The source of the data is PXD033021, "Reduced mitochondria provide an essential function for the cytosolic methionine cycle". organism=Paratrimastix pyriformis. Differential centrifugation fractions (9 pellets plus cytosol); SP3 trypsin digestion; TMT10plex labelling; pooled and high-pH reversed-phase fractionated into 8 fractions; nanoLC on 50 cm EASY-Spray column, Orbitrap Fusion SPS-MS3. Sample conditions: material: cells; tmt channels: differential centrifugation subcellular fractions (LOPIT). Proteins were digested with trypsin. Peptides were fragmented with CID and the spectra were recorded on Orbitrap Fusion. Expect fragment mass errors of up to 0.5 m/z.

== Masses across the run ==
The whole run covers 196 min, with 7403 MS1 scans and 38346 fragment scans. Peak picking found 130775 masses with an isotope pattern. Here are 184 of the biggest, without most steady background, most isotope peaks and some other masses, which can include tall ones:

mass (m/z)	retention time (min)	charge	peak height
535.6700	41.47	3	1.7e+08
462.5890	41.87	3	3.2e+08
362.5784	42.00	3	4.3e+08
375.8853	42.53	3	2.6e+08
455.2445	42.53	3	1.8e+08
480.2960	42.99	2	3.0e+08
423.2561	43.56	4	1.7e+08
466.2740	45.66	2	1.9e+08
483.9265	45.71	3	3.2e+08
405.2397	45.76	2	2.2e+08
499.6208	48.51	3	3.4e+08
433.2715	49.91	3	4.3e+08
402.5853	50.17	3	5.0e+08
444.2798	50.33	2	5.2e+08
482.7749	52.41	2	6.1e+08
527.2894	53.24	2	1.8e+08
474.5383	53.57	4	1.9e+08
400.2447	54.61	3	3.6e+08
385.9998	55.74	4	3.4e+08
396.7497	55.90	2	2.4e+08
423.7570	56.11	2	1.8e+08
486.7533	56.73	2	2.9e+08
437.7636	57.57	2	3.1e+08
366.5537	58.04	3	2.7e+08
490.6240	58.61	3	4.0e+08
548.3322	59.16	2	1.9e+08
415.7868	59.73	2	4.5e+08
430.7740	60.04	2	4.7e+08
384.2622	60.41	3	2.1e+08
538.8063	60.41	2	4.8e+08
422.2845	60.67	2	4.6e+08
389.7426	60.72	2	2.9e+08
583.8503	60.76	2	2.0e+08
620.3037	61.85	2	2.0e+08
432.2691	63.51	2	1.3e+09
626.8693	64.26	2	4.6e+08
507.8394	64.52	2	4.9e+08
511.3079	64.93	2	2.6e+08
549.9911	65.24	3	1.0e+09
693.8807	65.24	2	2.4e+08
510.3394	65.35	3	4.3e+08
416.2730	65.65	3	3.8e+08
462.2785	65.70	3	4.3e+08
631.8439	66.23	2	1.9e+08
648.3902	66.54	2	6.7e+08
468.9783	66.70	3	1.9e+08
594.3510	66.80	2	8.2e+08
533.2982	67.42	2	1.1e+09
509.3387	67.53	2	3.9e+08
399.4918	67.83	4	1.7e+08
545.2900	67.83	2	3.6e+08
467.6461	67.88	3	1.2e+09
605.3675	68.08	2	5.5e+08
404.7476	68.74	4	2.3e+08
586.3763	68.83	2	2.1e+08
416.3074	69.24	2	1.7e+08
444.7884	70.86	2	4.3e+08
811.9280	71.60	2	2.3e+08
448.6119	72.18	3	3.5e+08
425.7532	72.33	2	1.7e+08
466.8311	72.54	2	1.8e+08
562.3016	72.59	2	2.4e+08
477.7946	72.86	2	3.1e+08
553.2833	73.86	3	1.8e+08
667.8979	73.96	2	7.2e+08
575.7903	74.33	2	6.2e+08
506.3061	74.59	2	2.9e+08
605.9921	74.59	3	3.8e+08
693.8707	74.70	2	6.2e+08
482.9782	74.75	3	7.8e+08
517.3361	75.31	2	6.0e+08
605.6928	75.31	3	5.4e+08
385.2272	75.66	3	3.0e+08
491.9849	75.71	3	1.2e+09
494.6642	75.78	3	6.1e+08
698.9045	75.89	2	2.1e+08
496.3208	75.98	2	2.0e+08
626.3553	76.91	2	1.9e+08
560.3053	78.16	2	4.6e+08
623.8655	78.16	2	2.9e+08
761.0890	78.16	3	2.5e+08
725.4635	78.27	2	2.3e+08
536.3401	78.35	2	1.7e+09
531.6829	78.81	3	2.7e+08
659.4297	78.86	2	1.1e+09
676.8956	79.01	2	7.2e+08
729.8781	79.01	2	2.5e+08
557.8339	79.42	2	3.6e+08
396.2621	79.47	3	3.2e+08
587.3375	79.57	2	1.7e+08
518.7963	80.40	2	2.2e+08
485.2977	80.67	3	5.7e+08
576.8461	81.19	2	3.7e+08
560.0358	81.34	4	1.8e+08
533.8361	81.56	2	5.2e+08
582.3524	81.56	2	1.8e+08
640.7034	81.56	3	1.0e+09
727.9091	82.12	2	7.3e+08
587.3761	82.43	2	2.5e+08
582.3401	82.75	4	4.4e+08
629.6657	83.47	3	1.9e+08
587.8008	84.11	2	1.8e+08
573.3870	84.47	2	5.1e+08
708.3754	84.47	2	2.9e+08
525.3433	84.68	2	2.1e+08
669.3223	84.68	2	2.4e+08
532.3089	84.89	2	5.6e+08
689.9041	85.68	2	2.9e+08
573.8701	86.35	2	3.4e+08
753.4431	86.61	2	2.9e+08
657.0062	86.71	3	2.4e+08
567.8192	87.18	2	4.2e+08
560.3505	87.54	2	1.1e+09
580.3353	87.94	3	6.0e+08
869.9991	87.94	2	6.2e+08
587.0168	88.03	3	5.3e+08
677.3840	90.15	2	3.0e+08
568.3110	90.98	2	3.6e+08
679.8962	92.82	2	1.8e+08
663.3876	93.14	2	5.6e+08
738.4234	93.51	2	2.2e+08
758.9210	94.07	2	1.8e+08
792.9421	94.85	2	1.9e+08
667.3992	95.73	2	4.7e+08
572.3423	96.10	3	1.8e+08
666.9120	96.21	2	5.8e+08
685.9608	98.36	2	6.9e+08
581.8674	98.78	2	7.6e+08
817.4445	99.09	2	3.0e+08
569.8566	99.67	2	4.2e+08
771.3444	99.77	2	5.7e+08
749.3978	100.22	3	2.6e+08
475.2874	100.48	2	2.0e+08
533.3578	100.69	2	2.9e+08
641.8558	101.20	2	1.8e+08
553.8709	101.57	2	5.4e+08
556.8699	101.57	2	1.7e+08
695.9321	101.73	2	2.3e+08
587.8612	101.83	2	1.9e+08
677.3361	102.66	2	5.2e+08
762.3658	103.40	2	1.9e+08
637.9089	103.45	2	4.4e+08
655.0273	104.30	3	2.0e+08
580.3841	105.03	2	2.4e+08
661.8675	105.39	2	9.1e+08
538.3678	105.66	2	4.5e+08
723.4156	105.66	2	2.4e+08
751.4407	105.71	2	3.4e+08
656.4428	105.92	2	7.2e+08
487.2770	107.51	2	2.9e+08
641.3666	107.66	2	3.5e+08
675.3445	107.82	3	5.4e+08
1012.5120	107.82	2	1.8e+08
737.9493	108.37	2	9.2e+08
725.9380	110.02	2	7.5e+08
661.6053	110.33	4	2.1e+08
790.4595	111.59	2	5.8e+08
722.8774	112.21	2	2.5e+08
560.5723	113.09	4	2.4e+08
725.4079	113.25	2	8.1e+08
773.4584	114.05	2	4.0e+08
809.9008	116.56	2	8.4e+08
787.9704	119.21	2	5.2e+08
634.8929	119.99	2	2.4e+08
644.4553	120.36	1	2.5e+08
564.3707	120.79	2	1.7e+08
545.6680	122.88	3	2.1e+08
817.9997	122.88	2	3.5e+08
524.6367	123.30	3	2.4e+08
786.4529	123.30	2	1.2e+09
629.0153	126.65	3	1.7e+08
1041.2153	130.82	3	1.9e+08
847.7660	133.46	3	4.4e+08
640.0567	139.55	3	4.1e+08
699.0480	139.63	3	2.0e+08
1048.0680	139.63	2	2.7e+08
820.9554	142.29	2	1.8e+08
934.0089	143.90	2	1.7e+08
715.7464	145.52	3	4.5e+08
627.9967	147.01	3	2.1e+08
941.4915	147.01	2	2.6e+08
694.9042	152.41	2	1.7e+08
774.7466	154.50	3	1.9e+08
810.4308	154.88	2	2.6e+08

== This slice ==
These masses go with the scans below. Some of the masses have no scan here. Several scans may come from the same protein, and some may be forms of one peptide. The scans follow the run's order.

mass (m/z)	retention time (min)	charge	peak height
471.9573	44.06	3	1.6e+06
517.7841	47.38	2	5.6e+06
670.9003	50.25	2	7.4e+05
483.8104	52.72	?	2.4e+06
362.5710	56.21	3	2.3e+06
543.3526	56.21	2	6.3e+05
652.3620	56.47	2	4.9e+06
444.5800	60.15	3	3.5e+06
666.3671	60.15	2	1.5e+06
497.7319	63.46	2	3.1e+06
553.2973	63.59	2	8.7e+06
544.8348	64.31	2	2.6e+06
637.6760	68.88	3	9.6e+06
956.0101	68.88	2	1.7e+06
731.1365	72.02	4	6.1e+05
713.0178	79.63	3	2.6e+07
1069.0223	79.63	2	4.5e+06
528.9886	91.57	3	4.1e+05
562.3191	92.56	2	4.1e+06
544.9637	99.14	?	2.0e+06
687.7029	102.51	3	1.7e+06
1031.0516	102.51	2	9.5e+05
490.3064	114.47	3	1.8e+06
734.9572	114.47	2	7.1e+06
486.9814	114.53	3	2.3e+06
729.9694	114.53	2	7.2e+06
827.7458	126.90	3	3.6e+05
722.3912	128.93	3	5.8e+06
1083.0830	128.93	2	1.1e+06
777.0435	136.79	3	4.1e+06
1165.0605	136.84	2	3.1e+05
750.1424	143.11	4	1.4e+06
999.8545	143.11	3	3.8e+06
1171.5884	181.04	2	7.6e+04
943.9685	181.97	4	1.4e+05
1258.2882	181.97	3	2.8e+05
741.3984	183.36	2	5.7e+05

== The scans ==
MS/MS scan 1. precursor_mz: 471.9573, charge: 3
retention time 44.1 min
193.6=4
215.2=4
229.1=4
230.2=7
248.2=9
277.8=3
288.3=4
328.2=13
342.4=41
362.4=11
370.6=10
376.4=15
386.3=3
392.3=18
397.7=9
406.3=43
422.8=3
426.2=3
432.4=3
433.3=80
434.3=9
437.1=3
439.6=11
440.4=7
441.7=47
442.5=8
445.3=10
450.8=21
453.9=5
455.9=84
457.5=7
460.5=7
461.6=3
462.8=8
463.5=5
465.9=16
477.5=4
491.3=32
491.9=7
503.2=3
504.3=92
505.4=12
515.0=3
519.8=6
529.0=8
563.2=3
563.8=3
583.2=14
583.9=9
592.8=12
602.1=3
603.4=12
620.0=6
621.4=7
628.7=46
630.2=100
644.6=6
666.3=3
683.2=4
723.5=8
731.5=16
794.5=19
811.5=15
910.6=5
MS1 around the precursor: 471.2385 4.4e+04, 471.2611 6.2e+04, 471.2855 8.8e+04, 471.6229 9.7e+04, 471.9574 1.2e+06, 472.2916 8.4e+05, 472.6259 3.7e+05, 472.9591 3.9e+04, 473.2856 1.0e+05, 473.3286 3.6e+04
Proposed peptides:
1. [+229.1629]-RAPEGAVAGK[+229.1629] (99%)
Fragment ions: b3++ (277.8) | b4++ (342.4) | b5++ (370.6) | y1 (376.4) | b1 (386.3) | b6-NH3++ or b6-H2O++ (397.7) | b6++ (406.3) | y2 (433.3) | y2 isotope (434.3) | b7++ (455.9) | b2 (457.5) | b8++ (491.3) | y3 (504.3) | y3 isotope (505.4) | y9++ (515.0) | b9++ (519.8) | y4 (603.4) | b5-NH3 (723.5) | y6 (731.5) | b6-NH3 (794.5) | b6 (811.5) | b7 (910.6)

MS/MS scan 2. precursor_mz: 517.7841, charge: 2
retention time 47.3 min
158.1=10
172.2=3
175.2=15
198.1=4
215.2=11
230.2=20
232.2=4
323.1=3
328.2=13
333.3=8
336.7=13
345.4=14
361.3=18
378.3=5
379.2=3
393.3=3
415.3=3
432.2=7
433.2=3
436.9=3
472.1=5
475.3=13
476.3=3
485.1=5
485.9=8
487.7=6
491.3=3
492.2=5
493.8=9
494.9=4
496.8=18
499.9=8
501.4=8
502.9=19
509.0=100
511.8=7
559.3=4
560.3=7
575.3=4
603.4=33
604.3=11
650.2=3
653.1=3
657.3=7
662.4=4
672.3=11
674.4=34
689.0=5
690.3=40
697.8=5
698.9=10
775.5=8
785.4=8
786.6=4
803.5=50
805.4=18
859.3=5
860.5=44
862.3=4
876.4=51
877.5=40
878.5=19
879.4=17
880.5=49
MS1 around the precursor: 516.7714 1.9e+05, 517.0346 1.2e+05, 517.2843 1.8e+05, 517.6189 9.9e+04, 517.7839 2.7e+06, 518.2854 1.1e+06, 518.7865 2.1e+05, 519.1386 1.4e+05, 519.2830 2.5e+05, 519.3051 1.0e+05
Proposed peptides:
1. [+229.1629]-MNQSLGR (99%)
Fragment ions: y1-NH3 (158.1) | y1 (175.2) | y2-NH3 (215.2) | y2 (232.2) | y3-NH3 (328.2) | a1 (333.3) | y3 (345.4) | b1 (361.3) | y4-NH3 (415.3) | y4 (432.2) | b2 (475.3) | b2 isotope (476.3) | p-H2O++ (509.0) | y5 (560.3) | b3 (603.4) | b3 isotope (604.3) | y6-NH3 (657.3) | a4 (662.4) | b4-H2O (672.3) | y6 (674.4) | b4 (690.3) | a5 (775.5) | b5-H2O (785.4) | b5 (803.5) | b6 (860.5)

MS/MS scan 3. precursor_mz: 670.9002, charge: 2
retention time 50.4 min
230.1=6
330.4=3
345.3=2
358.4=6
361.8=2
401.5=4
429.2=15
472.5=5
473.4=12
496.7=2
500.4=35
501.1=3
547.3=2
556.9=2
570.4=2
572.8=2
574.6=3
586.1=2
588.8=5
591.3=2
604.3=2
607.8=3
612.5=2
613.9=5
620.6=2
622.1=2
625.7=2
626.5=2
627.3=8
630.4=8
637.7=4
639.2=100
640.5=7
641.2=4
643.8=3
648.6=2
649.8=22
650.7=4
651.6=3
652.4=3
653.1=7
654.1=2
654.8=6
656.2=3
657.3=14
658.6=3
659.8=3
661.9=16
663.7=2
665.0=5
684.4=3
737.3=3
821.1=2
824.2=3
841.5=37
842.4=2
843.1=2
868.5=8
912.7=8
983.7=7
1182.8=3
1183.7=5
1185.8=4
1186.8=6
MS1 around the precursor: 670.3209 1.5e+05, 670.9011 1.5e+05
Proposed peptides:
1. [+229.1629]-QAAPSPSPK[+229.1629] (95%)
Fragment ions: a1 (330.4) | a2 (401.5) | b2 (429.2) | y2 (473.4) | b3 (500.4) | y4-NH3 (640.5) | y4 (657.3) | p-H2O++ (661.9) | b5 (684.4) | y6 (841.5) | y6 isotope (842.4) | b7 (868.5) | y7 (912.7) | y8 (983.7)

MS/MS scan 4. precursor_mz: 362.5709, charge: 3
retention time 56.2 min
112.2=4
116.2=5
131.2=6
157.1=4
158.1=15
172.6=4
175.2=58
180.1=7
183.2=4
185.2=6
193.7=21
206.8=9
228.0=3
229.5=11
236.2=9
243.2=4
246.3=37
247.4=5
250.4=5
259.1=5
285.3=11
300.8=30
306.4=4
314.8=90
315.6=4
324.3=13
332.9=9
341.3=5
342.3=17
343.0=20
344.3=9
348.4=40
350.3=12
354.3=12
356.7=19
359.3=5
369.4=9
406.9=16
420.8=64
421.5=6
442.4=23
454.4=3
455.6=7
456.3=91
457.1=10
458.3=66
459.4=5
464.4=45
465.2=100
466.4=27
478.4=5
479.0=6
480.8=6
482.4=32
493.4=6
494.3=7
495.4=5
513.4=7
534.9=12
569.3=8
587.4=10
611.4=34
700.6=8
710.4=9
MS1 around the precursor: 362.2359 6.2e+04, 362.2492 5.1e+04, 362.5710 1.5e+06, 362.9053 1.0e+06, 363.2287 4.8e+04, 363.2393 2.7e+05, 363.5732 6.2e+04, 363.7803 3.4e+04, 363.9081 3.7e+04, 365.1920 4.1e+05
Proposed peptides:
1. [+229.1629]-RLEVLAR (99%)
Fragment ions: y1-H2O (157.1) | y1-NH3 (158.1) | y1 (175.2) | b1++ (193.7) | y2 (246.3) | y5-H2O++ (285.3) | b3++ (314.8) | p-H2O+++ (356.7) | y3 (359.3) | b5++ (420.8) | b6++ (456.3) | y4 (458.3) | y4 isotope (459.4) | b2-NH3 (482.4) | y5 (587.4) | b3-NH3 (611.4) | y6 (700.6)

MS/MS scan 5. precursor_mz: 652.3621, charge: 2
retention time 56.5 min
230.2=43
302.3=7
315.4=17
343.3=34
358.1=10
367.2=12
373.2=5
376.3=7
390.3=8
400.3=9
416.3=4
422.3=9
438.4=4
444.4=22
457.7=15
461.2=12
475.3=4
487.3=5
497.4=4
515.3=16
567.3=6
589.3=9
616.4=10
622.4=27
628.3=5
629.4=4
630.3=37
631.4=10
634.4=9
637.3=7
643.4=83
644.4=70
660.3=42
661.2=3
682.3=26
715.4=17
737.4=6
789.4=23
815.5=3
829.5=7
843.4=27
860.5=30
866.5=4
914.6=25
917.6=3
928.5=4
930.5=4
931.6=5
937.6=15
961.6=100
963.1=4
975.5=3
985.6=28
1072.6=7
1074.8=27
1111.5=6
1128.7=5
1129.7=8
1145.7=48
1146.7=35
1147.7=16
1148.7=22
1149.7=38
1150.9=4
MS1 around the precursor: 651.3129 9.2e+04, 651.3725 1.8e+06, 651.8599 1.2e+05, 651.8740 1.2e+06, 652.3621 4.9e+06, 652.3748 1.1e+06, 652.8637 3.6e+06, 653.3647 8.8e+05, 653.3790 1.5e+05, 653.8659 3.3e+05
Proposed peptides:
1. [+229.1629]-LTAEAQAASGR (99%)
Fragment ions: y3-NH3 (302.3) | a1 (315.4) | b1 (343.3) | y4-NH3 (373.2) | y4 (390.3) | a2 (416.3) | b2 (444.4) | y5 (461.2) | a3 (487.3) | b3-H2O (497.4) | b3 (515.3) | y6 (589.3) | a4 (616.4) | p-H2O++ (643.4) | y7 (660.3) | y7 isotope (661.2) | b5 (715.4) | y8 (789.4) | a6 (815.5) | b6 (843.4) | y9 (860.5) | b7 (914.6) | y10 (961.6) | b8 (985.6) | b9 (1072.6) | b10-H2O (1111.5) | b10 (1129.7)

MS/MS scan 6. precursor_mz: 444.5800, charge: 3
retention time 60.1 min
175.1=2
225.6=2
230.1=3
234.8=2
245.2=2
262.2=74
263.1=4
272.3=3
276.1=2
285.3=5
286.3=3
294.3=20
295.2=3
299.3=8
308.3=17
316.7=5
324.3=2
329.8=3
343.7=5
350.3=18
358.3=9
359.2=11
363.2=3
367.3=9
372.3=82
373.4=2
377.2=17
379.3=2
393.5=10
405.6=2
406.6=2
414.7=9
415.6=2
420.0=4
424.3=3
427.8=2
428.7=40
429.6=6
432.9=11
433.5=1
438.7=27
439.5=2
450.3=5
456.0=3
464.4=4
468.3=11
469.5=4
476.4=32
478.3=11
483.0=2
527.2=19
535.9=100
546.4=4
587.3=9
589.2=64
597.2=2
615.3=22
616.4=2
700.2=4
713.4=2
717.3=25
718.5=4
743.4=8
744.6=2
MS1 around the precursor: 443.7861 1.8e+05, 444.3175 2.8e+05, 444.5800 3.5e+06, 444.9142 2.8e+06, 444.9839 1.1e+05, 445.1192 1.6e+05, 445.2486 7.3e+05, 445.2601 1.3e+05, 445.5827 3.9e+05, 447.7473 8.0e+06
Proposed peptides:
1. [+229.1629]-HTFQLVDSR (99%)
Fragment ions: y1 (175.1) | b2++ (234.8) | y2 (262.2) | b3++ (308.3) | y6-H2O++ (350.3) | y6++ or y3-H2O (359.2) | b1 (367.3) | b4++ (372.3) | y3 (377.2) | b5++ (428.7) | y7++ (432.9) | p-H2O+++ (438.7) | b2-H2O (450.3) | b2 (468.3) | y4 (476.4) | b6++ (478.3) | b7++ (535.9) | a3 (587.3) | y5 (589.2) | b3 (615.3) | b3 isotope (616.4) | y6 (717.3) | y6 isotope (718.5) | b4 (743.4) | b4 isotope (744.6)

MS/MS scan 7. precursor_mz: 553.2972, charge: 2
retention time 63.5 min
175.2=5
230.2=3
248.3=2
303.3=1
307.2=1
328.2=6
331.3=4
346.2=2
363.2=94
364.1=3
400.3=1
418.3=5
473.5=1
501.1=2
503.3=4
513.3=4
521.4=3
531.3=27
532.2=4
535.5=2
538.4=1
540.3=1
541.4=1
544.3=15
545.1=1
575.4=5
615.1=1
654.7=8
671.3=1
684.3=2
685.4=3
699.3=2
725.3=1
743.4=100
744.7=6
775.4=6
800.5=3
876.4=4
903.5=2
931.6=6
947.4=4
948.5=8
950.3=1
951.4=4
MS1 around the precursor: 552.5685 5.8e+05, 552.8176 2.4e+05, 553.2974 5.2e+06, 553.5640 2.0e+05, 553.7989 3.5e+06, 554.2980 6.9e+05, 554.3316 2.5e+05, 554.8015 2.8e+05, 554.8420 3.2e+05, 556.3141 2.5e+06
Proposed peptides:
1. [+229.1629]-TSIPDGMR (90%)
Fragment ions: y1 (175.2) | b1 (331.3) | y3 (363.2) | y3 isotope (364.1) | b2 (418.3) | a3 (503.3) | b3-H2O (513.3) | b3 (531.3) | b3 isotope (532.2) | p-H2O++ (544.3) | y5 (575.4) | b5 (743.4) | y7 (775.4) | b6 (800.5) | a7 (903.5) | b7 (931.6)

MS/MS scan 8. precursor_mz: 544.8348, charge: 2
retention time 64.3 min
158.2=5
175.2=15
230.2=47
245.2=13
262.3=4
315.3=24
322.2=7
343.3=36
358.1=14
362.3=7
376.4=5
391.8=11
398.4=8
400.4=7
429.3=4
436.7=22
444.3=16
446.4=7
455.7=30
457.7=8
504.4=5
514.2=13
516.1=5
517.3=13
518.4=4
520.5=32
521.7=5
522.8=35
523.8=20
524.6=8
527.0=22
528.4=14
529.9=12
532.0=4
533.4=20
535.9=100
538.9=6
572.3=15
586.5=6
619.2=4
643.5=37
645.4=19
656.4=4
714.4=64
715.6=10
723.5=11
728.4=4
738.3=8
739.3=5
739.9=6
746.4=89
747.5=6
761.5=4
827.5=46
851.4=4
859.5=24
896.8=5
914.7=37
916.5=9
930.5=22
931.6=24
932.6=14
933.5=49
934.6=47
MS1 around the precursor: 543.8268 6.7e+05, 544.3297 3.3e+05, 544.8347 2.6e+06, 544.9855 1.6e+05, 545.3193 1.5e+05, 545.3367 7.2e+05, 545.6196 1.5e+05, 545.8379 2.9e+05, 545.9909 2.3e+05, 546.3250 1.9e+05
Proposed peptides:
1. [+229.1629]-ITQAALSR (99%)
Fragment ions: y1-NH3 (158.2) | y1 (175.2) | y2-NH3 (245.2) | y2 (262.3) | a1 (315.3) | b1 (343.3) | y4-NH3 (429.3) | b2 (444.3) | y4 (446.4) | y5 (517.3) | y5 isotope (518.4) | p-H2O++ (535.9) | b3 (572.3) | b4 (643.5) | y6 (645.4) | b5 (714.4) | y7-H2O (728.4) | y7 (746.4) | y7 isotope (747.5) | b6 (827.5) | b7 (914.7)

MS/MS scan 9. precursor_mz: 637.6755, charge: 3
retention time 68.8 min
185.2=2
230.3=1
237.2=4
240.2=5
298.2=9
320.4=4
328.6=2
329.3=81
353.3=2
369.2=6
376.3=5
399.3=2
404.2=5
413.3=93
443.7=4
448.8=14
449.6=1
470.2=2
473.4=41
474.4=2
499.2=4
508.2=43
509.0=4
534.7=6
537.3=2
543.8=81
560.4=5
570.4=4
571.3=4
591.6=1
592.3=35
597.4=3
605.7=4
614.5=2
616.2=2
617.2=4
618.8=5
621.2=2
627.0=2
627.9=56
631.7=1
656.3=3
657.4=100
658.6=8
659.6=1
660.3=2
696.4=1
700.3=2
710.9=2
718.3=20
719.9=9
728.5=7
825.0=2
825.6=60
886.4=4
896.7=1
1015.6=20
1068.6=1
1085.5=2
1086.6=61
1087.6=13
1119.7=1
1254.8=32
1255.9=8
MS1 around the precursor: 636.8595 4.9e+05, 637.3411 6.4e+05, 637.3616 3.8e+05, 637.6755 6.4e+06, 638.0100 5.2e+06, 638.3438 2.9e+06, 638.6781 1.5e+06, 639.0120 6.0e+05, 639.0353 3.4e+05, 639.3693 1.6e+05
Proposed peptides:
1. [+229.1629]-EEETPAEAPAPSPK[+229.1629] (99%)
Fragment ions: y2++ (237.2) | y4++ (329.3) | y1 (376.3) | y6++ (413.3) | y7++ (448.8) | y2 (473.4) | y2 isotope (474.4) | b7++ (508.2) | b8-H2O++ (534.7) | b8++ (543.8) | y3 (560.4) | b9++ (592.3) | y10++ (597.4) | b10-H2O++ (618.8) | b10++ (627.9) | y4 (657.4) | y4 isotope (658.6) | b4 (718.3) | b12++ (719.9) | y5 (728.5) | y6 (825.6) | b6 (886.4) | y7 (896.7) | b7 (1015.6) | b8 (1086.6) | b8 isotope (1087.6) | b10 (1254.8) | b10 isotope (1255.9)

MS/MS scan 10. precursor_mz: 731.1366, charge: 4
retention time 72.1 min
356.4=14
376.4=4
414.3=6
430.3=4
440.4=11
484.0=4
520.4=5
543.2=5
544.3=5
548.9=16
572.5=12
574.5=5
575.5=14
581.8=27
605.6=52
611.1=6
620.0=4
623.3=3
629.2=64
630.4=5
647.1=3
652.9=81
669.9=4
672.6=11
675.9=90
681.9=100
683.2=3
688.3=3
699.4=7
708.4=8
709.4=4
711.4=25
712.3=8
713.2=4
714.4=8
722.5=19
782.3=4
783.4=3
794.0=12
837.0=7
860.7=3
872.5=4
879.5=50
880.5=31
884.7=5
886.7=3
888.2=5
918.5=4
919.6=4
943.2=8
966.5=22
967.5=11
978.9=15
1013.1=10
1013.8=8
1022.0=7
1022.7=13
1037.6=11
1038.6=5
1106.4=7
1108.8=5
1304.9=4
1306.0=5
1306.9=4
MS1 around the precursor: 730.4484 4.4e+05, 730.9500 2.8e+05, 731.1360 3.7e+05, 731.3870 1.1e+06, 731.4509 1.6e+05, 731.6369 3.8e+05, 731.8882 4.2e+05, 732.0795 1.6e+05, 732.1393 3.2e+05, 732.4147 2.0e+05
Proposed peptides:
1. [+229.1629]-N[+0.9840]AAGLVQHQAATGHGVAAASPAPAEAPAR (80%)
2. [+229.1629]-NAAGLVQ[+0.9840]HQAATGHGVAAASPAPAEAPAR (10%)
Fragment ions (top candidate): y7++ (356.4) | y4 (414.3) | y9++ (440.4) | y5 (543.2) | b4 (544.3) | b15+++ (548.9) | b9++ (575.5) | b16+++ (581.8) | b17+++ (605.6) | b18+++ (629.2) | b19+++ (652.9) | b20+++ (681.9) | y7 (711.4) | y7 isotope (712.3) | b14++ or b24+++ (794.0) | y9 (879.5) | y9 isotope (880.5) | b7 (884.7) | b18++ (943.2) | y10 (966.5) | y10 isotope (967.5) | b19++ (978.9) | b20-H2O++ (1013.1) | b20++ (1022.0) | y11 (1037.6) | y11 isotope (1038.6)

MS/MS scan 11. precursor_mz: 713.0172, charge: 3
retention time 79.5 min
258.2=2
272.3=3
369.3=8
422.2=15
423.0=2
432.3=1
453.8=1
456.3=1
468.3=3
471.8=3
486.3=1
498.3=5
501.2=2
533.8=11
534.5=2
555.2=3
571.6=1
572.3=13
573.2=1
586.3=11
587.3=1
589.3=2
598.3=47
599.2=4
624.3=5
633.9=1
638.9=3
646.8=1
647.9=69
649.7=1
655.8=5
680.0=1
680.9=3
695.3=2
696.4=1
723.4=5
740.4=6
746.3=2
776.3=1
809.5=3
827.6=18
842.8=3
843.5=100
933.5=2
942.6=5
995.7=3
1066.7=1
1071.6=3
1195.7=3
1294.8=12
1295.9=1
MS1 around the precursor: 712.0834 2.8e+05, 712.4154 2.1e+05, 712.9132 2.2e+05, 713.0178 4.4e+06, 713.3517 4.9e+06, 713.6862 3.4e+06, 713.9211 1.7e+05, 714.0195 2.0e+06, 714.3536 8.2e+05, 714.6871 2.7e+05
Proposed peptides:
1. [+229.1629]-AAEAPASPAAEVPC[+57.0215]PGC[+57.0215]PR (99%)
Fragment ions: y2 (272.3) | y7++ (422.2) | y8++ (471.8) | b9++ (498.3) | b10++ (533.8) | y5 (586.3) | y5 isotope (587.3) | b11++ (598.3) | b12-H2O++ (638.9) | b12++ (647.9) | y12++ (655.8) | b6 (740.4) | b7-H2O (809.5) | b7 (827.6) | y7 (843.5) | b17++ (933.5) | y8 (942.6) | b9 (995.7) | b10 (1066.7) | y9 (1071.6) | b11 (1195.7) | b12 (1294.8) | b12 isotope (1295.9)

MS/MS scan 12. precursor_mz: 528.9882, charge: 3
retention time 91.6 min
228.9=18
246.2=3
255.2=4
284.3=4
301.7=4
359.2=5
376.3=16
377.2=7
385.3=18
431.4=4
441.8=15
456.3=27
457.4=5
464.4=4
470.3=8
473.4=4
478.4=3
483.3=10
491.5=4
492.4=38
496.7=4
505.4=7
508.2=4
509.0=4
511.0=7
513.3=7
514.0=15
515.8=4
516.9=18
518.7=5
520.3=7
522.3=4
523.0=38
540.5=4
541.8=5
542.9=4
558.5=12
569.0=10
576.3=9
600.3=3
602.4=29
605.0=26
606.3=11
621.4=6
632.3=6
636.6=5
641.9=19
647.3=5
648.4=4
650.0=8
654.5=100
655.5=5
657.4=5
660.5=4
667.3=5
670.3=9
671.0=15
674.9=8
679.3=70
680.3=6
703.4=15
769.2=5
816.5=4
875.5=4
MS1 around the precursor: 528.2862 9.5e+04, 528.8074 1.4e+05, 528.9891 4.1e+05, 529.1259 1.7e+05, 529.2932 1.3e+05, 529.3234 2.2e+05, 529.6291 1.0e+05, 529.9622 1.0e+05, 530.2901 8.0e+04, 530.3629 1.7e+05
Proposed peptides:
1. [+229.1629]-FAIAHLTPEK[+229.1629] (99%)
Fragment ions: y1 (376.3) | b5++ (385.3) | b6++ (441.8) | b7-H2O++ (483.3) | b7++ (492.4) | y2 (505.4) | p-H2O+++ (523.0) | y3 (602.4) | y9++ (605.0) | b4 (632.3) | y4 (703.4) | y5 (816.5)

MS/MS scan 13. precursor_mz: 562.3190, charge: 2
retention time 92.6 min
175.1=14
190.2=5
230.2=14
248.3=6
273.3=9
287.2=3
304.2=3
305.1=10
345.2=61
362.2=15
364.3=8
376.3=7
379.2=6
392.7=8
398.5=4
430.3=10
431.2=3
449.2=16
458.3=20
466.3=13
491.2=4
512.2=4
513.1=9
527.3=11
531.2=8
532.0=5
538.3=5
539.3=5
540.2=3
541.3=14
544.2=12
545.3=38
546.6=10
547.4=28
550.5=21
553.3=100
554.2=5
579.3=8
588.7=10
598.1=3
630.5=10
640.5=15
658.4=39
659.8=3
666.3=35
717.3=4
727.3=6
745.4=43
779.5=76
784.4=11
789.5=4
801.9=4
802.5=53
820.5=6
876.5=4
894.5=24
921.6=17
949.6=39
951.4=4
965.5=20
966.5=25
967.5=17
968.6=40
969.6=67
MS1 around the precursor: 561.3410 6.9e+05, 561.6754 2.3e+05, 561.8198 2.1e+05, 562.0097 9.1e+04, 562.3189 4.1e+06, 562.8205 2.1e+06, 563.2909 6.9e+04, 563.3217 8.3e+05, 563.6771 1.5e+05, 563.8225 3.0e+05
Proposed peptides:
1. [+229.1629]-DISISGFR (99%)
Fragment ions: y1 (175.1) | y2-H2O (304.2) | y2-NH3 (305.1) | b1 (345.2) | y3-NH3 (362.2) | y3 (379.2) | a2 (430.3) | y4-NH3 (449.2) | b2 (458.3) | y4 (466.3) | b3-H2O (527.3) | b3 (545.3) | p-H2O++ (553.3) | y5 (579.3) | a4 (630.5) | b4-H2O (640.5) | b4 (658.4) | y6 (666.3) | b5-H2O (727.3) | b5 (745.4) | y7 (779.5) | b6-H2O (784.4) | b6 (802.5) | a7 (921.6) | b7 (949.6)

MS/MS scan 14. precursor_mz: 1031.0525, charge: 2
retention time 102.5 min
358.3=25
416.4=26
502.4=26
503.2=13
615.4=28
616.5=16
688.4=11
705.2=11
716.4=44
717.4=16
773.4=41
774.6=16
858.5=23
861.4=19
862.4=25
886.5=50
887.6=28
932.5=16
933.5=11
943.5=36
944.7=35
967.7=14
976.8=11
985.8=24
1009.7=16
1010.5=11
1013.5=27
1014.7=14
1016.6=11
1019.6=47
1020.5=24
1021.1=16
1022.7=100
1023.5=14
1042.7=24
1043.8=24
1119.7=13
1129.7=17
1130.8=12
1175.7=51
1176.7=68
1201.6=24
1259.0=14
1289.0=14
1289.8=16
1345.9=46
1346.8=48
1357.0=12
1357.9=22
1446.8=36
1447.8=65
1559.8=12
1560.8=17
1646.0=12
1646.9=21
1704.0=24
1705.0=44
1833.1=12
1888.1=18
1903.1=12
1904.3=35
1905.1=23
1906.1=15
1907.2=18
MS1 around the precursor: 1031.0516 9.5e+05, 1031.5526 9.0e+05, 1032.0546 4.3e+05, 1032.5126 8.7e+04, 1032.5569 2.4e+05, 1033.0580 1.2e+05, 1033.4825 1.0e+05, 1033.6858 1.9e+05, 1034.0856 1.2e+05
Proposed peptides:
1. [+229.1629]-QGSLTGLGVSAGVC[+57.0215]EGIAR (99%)
Fragment ions: b1 (358.3) | y4 (416.4) | b3 (502.4) | b4 (615.4) | a5 (688.4) | b5 (716.4) | b5 isotope (717.4) | b6 (773.4) | b6 isotope (774.6) | y8 (861.4) | b7 (886.5) | b7 isotope (887.6) | y9 (932.5) | y9 isotope (933.5) | b8 (943.5) | y10 (1019.6) | y10 isotope (1020.5) | b9 (1042.7) | b10 (1129.7) | b10 isotope (1130.8) | y12 (1175.7) | y14 (1345.9) | y14 isotope (1346.8) | y15 (1446.8) | y16 (1559.8) | b15 (1646.0) | y17 (1646.9) | y18 (1704.0)

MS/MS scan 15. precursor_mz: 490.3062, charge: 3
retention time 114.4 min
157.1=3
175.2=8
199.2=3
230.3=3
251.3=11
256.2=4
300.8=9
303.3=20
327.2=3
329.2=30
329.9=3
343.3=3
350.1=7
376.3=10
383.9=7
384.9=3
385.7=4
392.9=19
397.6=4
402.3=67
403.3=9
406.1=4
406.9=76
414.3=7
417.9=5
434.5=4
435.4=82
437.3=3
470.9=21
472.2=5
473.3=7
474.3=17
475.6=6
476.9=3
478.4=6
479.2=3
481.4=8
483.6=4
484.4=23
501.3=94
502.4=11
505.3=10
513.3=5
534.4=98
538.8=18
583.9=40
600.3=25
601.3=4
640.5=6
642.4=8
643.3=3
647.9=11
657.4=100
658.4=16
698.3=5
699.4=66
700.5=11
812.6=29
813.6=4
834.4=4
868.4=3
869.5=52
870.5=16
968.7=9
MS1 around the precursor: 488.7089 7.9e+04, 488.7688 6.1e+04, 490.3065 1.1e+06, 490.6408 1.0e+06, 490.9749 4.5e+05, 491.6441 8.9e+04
Proposed peptides:
1. [+229.1629]-ILGEGIGVVVQR (99%)
Fragment ions: y1-H2O (157.1) | y1 (175.2) | y4++ (251.3) | y5++ (300.8) | y2 (303.3) | y6++ (329.2) | b1 (343.3) | y7++ (385.7) | y3 (402.3) | y3 isotope (403.3) | b6++ (406.9) | y8++ (414.3) | b7++ (435.4) | y4 (501.3) | y4 isotope (502.4) | b3 (513.3) | b9++ (534.4) | b10++ (583.9) | y5 (600.3) | y5 isotope (601.3) | b4 (642.4) | b4 isotope (643.3) | b11++ (647.9) | y6 (657.4) | y6 isotope (658.4) | b5 (699.4) | b5 isotope (700.5) | b6 (812.6) | b6 isotope (813.6) | b7 (869.5) | b7 isotope (870.5) | b8 (968.7)

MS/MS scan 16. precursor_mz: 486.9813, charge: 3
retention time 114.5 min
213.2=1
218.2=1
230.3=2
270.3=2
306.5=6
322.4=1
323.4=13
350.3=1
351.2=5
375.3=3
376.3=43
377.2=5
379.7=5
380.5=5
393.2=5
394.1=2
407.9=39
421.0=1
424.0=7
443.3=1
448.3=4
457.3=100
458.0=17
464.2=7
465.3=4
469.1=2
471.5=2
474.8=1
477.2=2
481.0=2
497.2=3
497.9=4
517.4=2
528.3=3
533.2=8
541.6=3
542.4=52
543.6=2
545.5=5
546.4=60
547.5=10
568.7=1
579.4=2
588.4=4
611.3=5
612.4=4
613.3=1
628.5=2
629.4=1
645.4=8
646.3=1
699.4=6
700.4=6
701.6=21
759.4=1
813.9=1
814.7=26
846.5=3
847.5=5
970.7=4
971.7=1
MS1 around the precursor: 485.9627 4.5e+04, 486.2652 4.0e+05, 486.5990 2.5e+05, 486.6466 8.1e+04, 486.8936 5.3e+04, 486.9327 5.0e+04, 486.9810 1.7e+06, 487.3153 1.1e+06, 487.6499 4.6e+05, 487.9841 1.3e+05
Proposed peptides:
1. [+229.1629]-TADALLVGIK[+229.1629] (99%)
Fragment ions: y4++ (323.4) | y1 (376.3) | y1 isotope (377.2) | y5++ (379.7) | b6++ (407.9) | b7++ (457.3) | b9++ (542.4) | y3 (546.4) | y3 isotope (547.5) | b4 (588.4) | y4-NH3 (628.5) | y4-NH3 isotope (629.4) | y4 (645.4) | y4 isotope (646.3) | b5 (701.6) | b6 (814.7) | b8 (970.7) | b8 isotope (971.7)

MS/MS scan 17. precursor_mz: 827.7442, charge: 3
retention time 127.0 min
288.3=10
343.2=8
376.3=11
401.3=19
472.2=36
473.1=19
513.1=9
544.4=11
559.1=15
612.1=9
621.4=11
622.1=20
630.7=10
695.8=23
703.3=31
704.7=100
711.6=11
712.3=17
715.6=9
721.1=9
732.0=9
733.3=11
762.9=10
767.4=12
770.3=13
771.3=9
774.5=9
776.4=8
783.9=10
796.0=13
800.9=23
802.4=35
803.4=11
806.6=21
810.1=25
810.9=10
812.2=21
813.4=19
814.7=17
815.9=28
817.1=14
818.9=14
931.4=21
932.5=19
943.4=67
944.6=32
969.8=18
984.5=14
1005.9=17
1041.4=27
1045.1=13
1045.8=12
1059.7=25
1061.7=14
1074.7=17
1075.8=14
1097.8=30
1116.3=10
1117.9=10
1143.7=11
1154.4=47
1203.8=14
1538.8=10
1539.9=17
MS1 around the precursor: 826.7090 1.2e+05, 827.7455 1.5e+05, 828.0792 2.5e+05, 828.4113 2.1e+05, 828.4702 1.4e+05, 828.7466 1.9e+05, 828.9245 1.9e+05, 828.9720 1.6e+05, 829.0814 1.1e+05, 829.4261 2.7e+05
Proposed peptides:
1. [+229.1629]-LC[+57.0215]TVVEQGSGM[+15.9949]MPC[+57.0215]DVALLR (90%)
2. [+229.1629]-LC[+57.0215]TVVEQGSGMM[+15.9949]PC[+57.0215]DVALLR (5%)
Fragment ions (top candidate): y2 (288.3) | b1 (343.2) | y3 (401.3) | y4 (472.2) | b10++ or y11-H2O++ (630.7) | b4 (703.3) | b11++ (704.7) | y13++ (712.3) | b12++ (770.3) | b5 (802.4) | b5 isotope (803.4) | b13++ (818.9) | b6 (931.4) | y8 (943.4) | y8 isotope (944.6) | b16++ (1005.9) | b17++ or b7-H2O (1041.4) | b19++ (1154.4)

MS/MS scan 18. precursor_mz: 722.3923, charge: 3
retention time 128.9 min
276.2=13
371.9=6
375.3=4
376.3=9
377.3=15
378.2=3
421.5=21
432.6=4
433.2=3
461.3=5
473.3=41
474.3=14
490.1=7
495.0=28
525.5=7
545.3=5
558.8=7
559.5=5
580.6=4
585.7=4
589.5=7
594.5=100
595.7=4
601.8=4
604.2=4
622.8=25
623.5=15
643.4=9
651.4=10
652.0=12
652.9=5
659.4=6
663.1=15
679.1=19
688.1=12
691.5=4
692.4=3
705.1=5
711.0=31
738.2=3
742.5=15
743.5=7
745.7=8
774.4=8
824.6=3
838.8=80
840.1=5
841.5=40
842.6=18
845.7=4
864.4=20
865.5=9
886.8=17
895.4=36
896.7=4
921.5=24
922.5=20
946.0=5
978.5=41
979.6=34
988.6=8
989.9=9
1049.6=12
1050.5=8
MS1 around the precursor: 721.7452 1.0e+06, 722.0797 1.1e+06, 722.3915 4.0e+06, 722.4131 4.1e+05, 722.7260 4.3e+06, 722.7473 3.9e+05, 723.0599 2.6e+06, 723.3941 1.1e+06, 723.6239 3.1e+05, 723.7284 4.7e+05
Proposed peptides:
1. [+229.1629]-ADLNVVFQAGGPYNITTR (99%)
Fragment ions: y2 (276.2) | y3 (377.3) | y3 isotope (378.2) | b6++ (421.5) | y8++ (461.3) | y4-NH3 (473.3) | y4-NH3 isotope (474.3) | b7++ (495.0) | y10++ (525.5) | y11++ (589.5) | b9++ (594.5) | y5 (604.2) | b10++ (622.8) | b4 (643.4) | b11++ (651.4) | y12++ (663.1) | b5 (742.5) | b5 isotope (743.5) | b6-NH3 (824.6) | b14++ (838.8) | b6 (841.5) | b6 isotope (842.6) | y7 (864.4) | y7 isotope (865.5) | b15++ (895.4) | y8 (921.5) | y9 (978.5) | b7 (988.6) | y10 (1049.6) | y10 isotope (1050.5)

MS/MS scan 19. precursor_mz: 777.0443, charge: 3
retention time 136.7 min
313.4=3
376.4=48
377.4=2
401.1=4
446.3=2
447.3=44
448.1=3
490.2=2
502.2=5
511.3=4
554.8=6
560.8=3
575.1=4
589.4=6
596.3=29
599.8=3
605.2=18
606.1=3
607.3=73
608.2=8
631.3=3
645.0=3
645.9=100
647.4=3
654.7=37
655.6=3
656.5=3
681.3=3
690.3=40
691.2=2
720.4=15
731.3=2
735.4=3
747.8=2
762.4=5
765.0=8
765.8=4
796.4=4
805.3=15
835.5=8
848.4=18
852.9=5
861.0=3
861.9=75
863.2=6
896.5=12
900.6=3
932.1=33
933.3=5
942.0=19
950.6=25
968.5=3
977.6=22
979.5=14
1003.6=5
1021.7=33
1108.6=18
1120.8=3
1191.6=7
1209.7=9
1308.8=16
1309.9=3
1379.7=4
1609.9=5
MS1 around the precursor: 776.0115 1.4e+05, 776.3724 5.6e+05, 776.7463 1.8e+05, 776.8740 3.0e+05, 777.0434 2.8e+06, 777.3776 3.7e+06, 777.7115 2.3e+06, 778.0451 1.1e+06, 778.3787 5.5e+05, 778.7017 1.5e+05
Proposed peptides:
1. [+229.1629]-EC[+57.0215]DTLMETVADDLC[+57.0215]AK[+229.1629] (99%)
Fragment ions: y1 (376.4) | y1 isotope (377.4) | y2 (447.3) | y2 isotope (448.1) | y3-H2O (589.4) | b8-H2O++ (596.3) | b8++ (605.2) | y3 (607.3) | y3 isotope (608.2) | b9-H2O++ (645.9) | b9++ (654.7) | b10++ (690.3) | y4 (720.4) | b4 (735.4) | b12++ (805.3) | y5 (835.5) | b5 or y13++ (848.4) | b13++ (861.9) | b14++ (942.0) | y6 (950.6) | b15-H2O++ (968.5) | b6 (979.5) | y7-H2O (1003.6) | y7 (1021.7) | b7 (1108.6) | y8 (1120.8) | b8-H2O (1191.6) | b8 (1209.7) | b9 (1308.8) | b9 isotope (1309.9) | b10 (1379.7) | b12 (1609.9)

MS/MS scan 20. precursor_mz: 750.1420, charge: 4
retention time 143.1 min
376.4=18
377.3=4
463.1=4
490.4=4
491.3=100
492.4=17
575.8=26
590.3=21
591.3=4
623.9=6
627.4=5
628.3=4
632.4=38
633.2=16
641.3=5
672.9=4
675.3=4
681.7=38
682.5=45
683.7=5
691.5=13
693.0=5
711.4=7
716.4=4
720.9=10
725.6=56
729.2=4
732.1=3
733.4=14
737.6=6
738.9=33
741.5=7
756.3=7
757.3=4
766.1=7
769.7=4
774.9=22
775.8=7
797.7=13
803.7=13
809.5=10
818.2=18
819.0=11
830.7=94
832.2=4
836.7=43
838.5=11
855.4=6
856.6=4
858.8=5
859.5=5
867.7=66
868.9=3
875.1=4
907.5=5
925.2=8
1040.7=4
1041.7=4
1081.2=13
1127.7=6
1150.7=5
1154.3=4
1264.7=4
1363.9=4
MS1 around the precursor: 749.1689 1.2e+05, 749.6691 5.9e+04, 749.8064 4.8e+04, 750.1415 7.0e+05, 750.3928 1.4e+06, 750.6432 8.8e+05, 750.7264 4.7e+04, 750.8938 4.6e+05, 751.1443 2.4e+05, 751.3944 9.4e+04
Proposed peptides:
1. [+229.1629]-IDASYGAGEGLVSGQVDPDVFTVDK[+229.1629] (99%)
Fragment ions: y1 (376.4) | y1 isotope (377.3) | y2 (491.3) | y2 isotope (492.4) | b10++ or y8++ (575.8) | y3 (590.3) | y3 isotope (591.3) | b11++ (632.4) | y9++ (633.2) | b12++ (681.7) | y4 (691.5) | b13-H2O++ (716.4) | b13++ (725.6) | y12++ (774.9) | b15++ (818.2) | b6 (836.7) | y5 (838.5) | b16++ (867.7) | b7 (907.5) | b17++ (925.2) | b10 (1150.7) | b21++ (1154.3) | y9 (1264.7) | y10 (1363.9)

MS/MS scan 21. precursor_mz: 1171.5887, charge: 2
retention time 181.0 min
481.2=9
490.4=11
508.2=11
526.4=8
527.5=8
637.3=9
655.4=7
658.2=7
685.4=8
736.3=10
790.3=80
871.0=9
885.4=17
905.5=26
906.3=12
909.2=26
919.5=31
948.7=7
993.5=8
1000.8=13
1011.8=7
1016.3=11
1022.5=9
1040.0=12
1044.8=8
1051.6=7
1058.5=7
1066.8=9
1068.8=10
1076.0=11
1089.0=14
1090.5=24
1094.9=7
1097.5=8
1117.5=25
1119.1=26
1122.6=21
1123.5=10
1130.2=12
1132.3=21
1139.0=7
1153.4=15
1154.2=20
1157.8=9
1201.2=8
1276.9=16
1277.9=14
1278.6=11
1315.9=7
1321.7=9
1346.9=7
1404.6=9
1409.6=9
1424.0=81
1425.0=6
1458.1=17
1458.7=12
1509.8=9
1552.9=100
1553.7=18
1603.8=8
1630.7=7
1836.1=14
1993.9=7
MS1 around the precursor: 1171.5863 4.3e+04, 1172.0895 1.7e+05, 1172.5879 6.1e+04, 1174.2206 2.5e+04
Proposed peptides:
1. [+229.1629]-VEQVSLDYLFEPGEELVM[+15.9949] (90%)
Fragment ions: b4 (685.4) | y7 (790.3) | y8 (919.5) | b7 (1000.8) | y9 (1066.8) | b9 (1276.9) | b9 isotope (1277.9) | b10 (1424.0) | b10 isotope (1425.0) | b11 (1552.9) | b14 (1836.1)

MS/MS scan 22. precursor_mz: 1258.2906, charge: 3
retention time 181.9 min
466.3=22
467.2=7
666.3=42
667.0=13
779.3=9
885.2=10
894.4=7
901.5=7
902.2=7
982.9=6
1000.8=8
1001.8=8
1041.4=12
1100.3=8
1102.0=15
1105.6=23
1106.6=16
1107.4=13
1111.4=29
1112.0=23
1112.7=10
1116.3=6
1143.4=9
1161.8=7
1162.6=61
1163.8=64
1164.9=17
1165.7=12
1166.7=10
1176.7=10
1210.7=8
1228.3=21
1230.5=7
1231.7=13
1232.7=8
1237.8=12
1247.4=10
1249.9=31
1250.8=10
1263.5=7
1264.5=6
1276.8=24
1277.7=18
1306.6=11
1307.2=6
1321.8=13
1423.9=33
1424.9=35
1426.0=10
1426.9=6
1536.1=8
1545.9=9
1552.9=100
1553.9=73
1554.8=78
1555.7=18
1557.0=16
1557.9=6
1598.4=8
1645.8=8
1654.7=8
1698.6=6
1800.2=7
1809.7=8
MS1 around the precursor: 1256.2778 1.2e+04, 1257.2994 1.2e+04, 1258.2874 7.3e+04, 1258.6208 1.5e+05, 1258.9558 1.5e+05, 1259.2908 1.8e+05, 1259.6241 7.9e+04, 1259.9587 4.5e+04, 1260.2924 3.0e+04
Compared with scan 21, the neutral mass is about 1430.69 Da heavier. The peaks in common include scan 21's b7, b9, b10 and b11.
Proposed peptides:
1. [+229.1629]-VEQVSLDYLFEPGEELVM[+15.9949]EASGPNDISISGFR (90%)
Fragment ions: y4 (466.3) | y4 isotope (467.2) | y6 (666.3) | y8 (894.4) | b7 (1000.8) | y10 (1105.6) | y10 isotope (1106.6) | y21++ (1111.4) | y11 or b18++ (1162.6) | b8 (1163.8) | b8 isotope (1164.9) | y12-H2O (1231.7) | y12-H2O isotope (1232.7) | b9 (1276.8) | b9 isotope (1277.7) | b21++ (1306.6) | b10 (1423.9) | b10 isotope (1424.9) | b11 (1552.9) | b11 isotope (1553.9) | b28++ (1654.7) | b31++ (1800.2)

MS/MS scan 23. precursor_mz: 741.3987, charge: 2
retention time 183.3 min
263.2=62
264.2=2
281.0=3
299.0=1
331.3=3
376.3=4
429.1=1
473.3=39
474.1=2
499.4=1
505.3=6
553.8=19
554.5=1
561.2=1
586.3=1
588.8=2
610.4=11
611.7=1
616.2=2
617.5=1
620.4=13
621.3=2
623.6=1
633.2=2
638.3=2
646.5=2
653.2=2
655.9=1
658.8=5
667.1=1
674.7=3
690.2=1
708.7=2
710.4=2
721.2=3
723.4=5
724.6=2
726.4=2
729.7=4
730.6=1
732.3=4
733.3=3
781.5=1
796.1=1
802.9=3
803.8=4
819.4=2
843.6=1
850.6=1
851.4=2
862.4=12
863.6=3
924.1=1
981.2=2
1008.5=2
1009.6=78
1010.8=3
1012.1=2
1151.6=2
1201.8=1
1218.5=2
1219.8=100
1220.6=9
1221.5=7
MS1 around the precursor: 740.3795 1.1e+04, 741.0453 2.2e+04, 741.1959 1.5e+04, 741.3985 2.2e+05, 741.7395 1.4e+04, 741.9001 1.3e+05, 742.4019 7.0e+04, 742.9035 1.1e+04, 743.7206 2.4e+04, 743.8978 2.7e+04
Proposed peptides:
1. [+229.1629]-TPASFEFPLPF (99%)
Fragment ions: y2 (263.2) | b1 (331.3) | y3 (376.3) | y4 (473.3) | y4 isotope (474.1) | y5 (620.4) | y5 isotope (621.3) | b6 (862.4) | b7 (1009.6) | b7 isotope (1010.8) | b9 (1219.8) | b9 isotope (1220.6)

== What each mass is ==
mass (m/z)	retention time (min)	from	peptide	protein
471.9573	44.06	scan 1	[+229.1629]-RAPEGAVAGK[+229.1629]	C2H2-type domain-containing protein (A0ABQ8UMF1)
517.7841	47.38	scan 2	[+229.1629]-MNQSLGR	Phosphoenolpyruvate synthase (A0ABQ8UWG6)
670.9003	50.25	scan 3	[+229.1629]-QAAPSPSPK[+229.1629]	C2H2-type domain-containing protein (A0ABQ8UMF1)
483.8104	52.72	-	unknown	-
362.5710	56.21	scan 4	[+229.1629]-RLEVLAR	Phosphoenolpyruvate synthase (A0ABQ8UWG6)
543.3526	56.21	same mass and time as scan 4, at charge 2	[+229.1629]-RLEVLAR	Phosphoenolpyruvate synthase (A0ABQ8UWG6)
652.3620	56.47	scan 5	[+229.1629]-LTAEAQAASGR	Phosphoenolpyruvate synthase (A0ABQ8UWG6)
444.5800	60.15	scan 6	[+229.1629]-HTFQLVDSR	Phosphoenolpyruvate synthase (A0ABQ8UWG6)
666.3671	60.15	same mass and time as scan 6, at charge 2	[+229.1629]-HTFQLVDSR	Phosphoenolpyruvate synthase (A0ABQ8UWG6)
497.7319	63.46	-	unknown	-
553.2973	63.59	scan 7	[+229.1629]-TSIPDGMR	Phosphoenolpyruvate synthase (A0ABQ8UWG6)
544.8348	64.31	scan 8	[+229.1629]-ITQAALSR	C2H2-type domain-containing protein (A0ABQ8UMF1)
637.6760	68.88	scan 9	[+229.1629]-EEETPAEAPAPSPK[+229.1629]	C2H2-type domain-containing protein (A0ABQ8UMF1)
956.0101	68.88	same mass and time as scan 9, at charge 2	[+229.1629]-EEETPAEAPAPSPK[+229.1629]	C2H2-type domain-containing protein (A0ABQ8UMF1)
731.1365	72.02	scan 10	[+229.1629]-N[+0.9840]AAGLVQHQAATGHGVAAASPAPAEAPAR (site uncertain)	C2H2-type domain-containing protein (A0ABQ8UMF1)
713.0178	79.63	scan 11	[+229.1629]-AAEAPASPAAEVPC[+57.0215]PGC[+57.0215]PR	C2H2-type domain-containing protein (A0ABQ8UMF1)
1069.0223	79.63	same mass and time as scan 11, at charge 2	[+229.1629]-AAEAPASPAAEVPC[+57.0215]PGC[+57.0215]PR	C2H2-type domain-containing protein (A0ABQ8UMF1)
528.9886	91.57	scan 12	[+229.1629]-FAIAHLTPEK[+229.1629]	C2H2-type domain-containing protein (A0ABQ8UMF1)
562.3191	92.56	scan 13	[+229.1629]-DISISGFR	C2H2-type domain-containing protein (A0ABQ8UMF1)
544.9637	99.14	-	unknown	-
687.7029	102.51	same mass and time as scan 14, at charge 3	[+229.1629]-QGSLTGLGVSAGVC[+57.0215]EGIAR	Phosphoenolpyruvate synthase (A0ABQ8UWG6)
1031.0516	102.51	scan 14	[+229.1629]-QGSLTGLGVSAGVC[+57.0215]EGIAR	Phosphoenolpyruvate synthase (A0ABQ8UWG6)
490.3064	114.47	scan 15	[+229.1629]-ILGEGIGVVVQR	Phosphoenolpyruvate synthase (A0ABQ8UWG6)
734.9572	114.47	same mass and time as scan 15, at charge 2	[+229.1629]-ILGEGIGVVVQR	Phosphoenolpyruvate synthase (A0ABQ8UWG6)
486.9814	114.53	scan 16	[+229.1629]-TADALLVGIK[+229.1629]	Phosphoenolpyruvate synthase (A0ABQ8UWG6)
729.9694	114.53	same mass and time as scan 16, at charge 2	[+229.1629]-TADALLVGIK[+229.1629]	Phosphoenolpyruvate synthase (A0ABQ8UWG6)
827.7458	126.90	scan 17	[+229.1629]-LC[+57.0215]TVVEQGSGM[+15.9949]MPC[+57.0215]DVALLR (site uncertain)	Phosphoenolpyruvate synthase (A0ABQ8UWG6)
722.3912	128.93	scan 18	[+229.1629]-ADLNVVFQAGGPYNITTR	Phosphoenolpyruvate synthase (A0ABQ8UWG6)
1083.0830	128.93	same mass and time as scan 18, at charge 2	[+229.1629]-ADLNVVFQAGGPYNITTR	Phosphoenolpyruvate synthase (A0ABQ8UWG6)
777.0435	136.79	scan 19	[+229.1629]-EC[+57.0215]DTLMETVADDLC[+57.0215]AK[+229.1629]	Phosphoenolpyruvate synthase (A0ABQ8UWG6)
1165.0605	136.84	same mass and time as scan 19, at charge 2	[+229.1629]-EC[+57.0215]DTLMETVADDLC[+57.0215]AK[+229.1629]	Phosphoenolpyruvate synthase (A0ABQ8UWG6)
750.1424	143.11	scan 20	[+229.1629]-IDASYGAGEGLVSGQVDPDVFTVDK[+229.1629]	Phosphoenolpyruvate synthase (A0ABQ8UWG6)
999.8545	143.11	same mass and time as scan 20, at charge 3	[+229.1629]-IDASYGAGEGLVSGQVDPDVFTVDK[+229.1629]	Phosphoenolpyruvate synthase (A0ABQ8UWG6)
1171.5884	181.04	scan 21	[+229.1629]-VEQVSLDYLFEPGEELVM[+15.9949]	C2H2-type domain-containing protein (A0ABQ8UMF1)
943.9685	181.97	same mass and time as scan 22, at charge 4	[+229.1629]-VEQVSLDYLFEPGEELVM[+15.9949]EASGPNDISISGFR	C2H2-type domain-containing protein (A0ABQ8UMF1)
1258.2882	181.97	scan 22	[+229.1629]-VEQVSLDYLFEPGEELVM[+15.9949]EASGPNDISISGFR	C2H2-type domain-containing protein (A0ABQ8UMF1)
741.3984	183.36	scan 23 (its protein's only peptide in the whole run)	[+229.1629]-TPASFEFPLPF	Flagellar associated protein (A0ABQ8U8Q7) (rests on one peptide)

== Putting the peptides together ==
- Scans 1, 3, 8, 9, 10, 11, 12, 13, 21 and 22: 10 peptides of C2H2-type domain-containing protein (PAPYR_4384, A0ABQ8UMF1). These scans cover residues 26-33, 53-94, 154-172, 176-204, 210-219, 226-239 and 274-282 of its 297 residues.
- Scans 2, 4, 5, 6, 7, 14, 15, 16, 17, 18, 19 and 20: 12 peptides of Phosphoenolpyruvate synthase (PAPYR_1266, A0ABQ8UWG6). These scans cover residues 84-91, 139-148, 173-184, 209-242, 506-521, 583-607, 748-758, 845-864, 873-879 and 905-923 of its 1680 residues.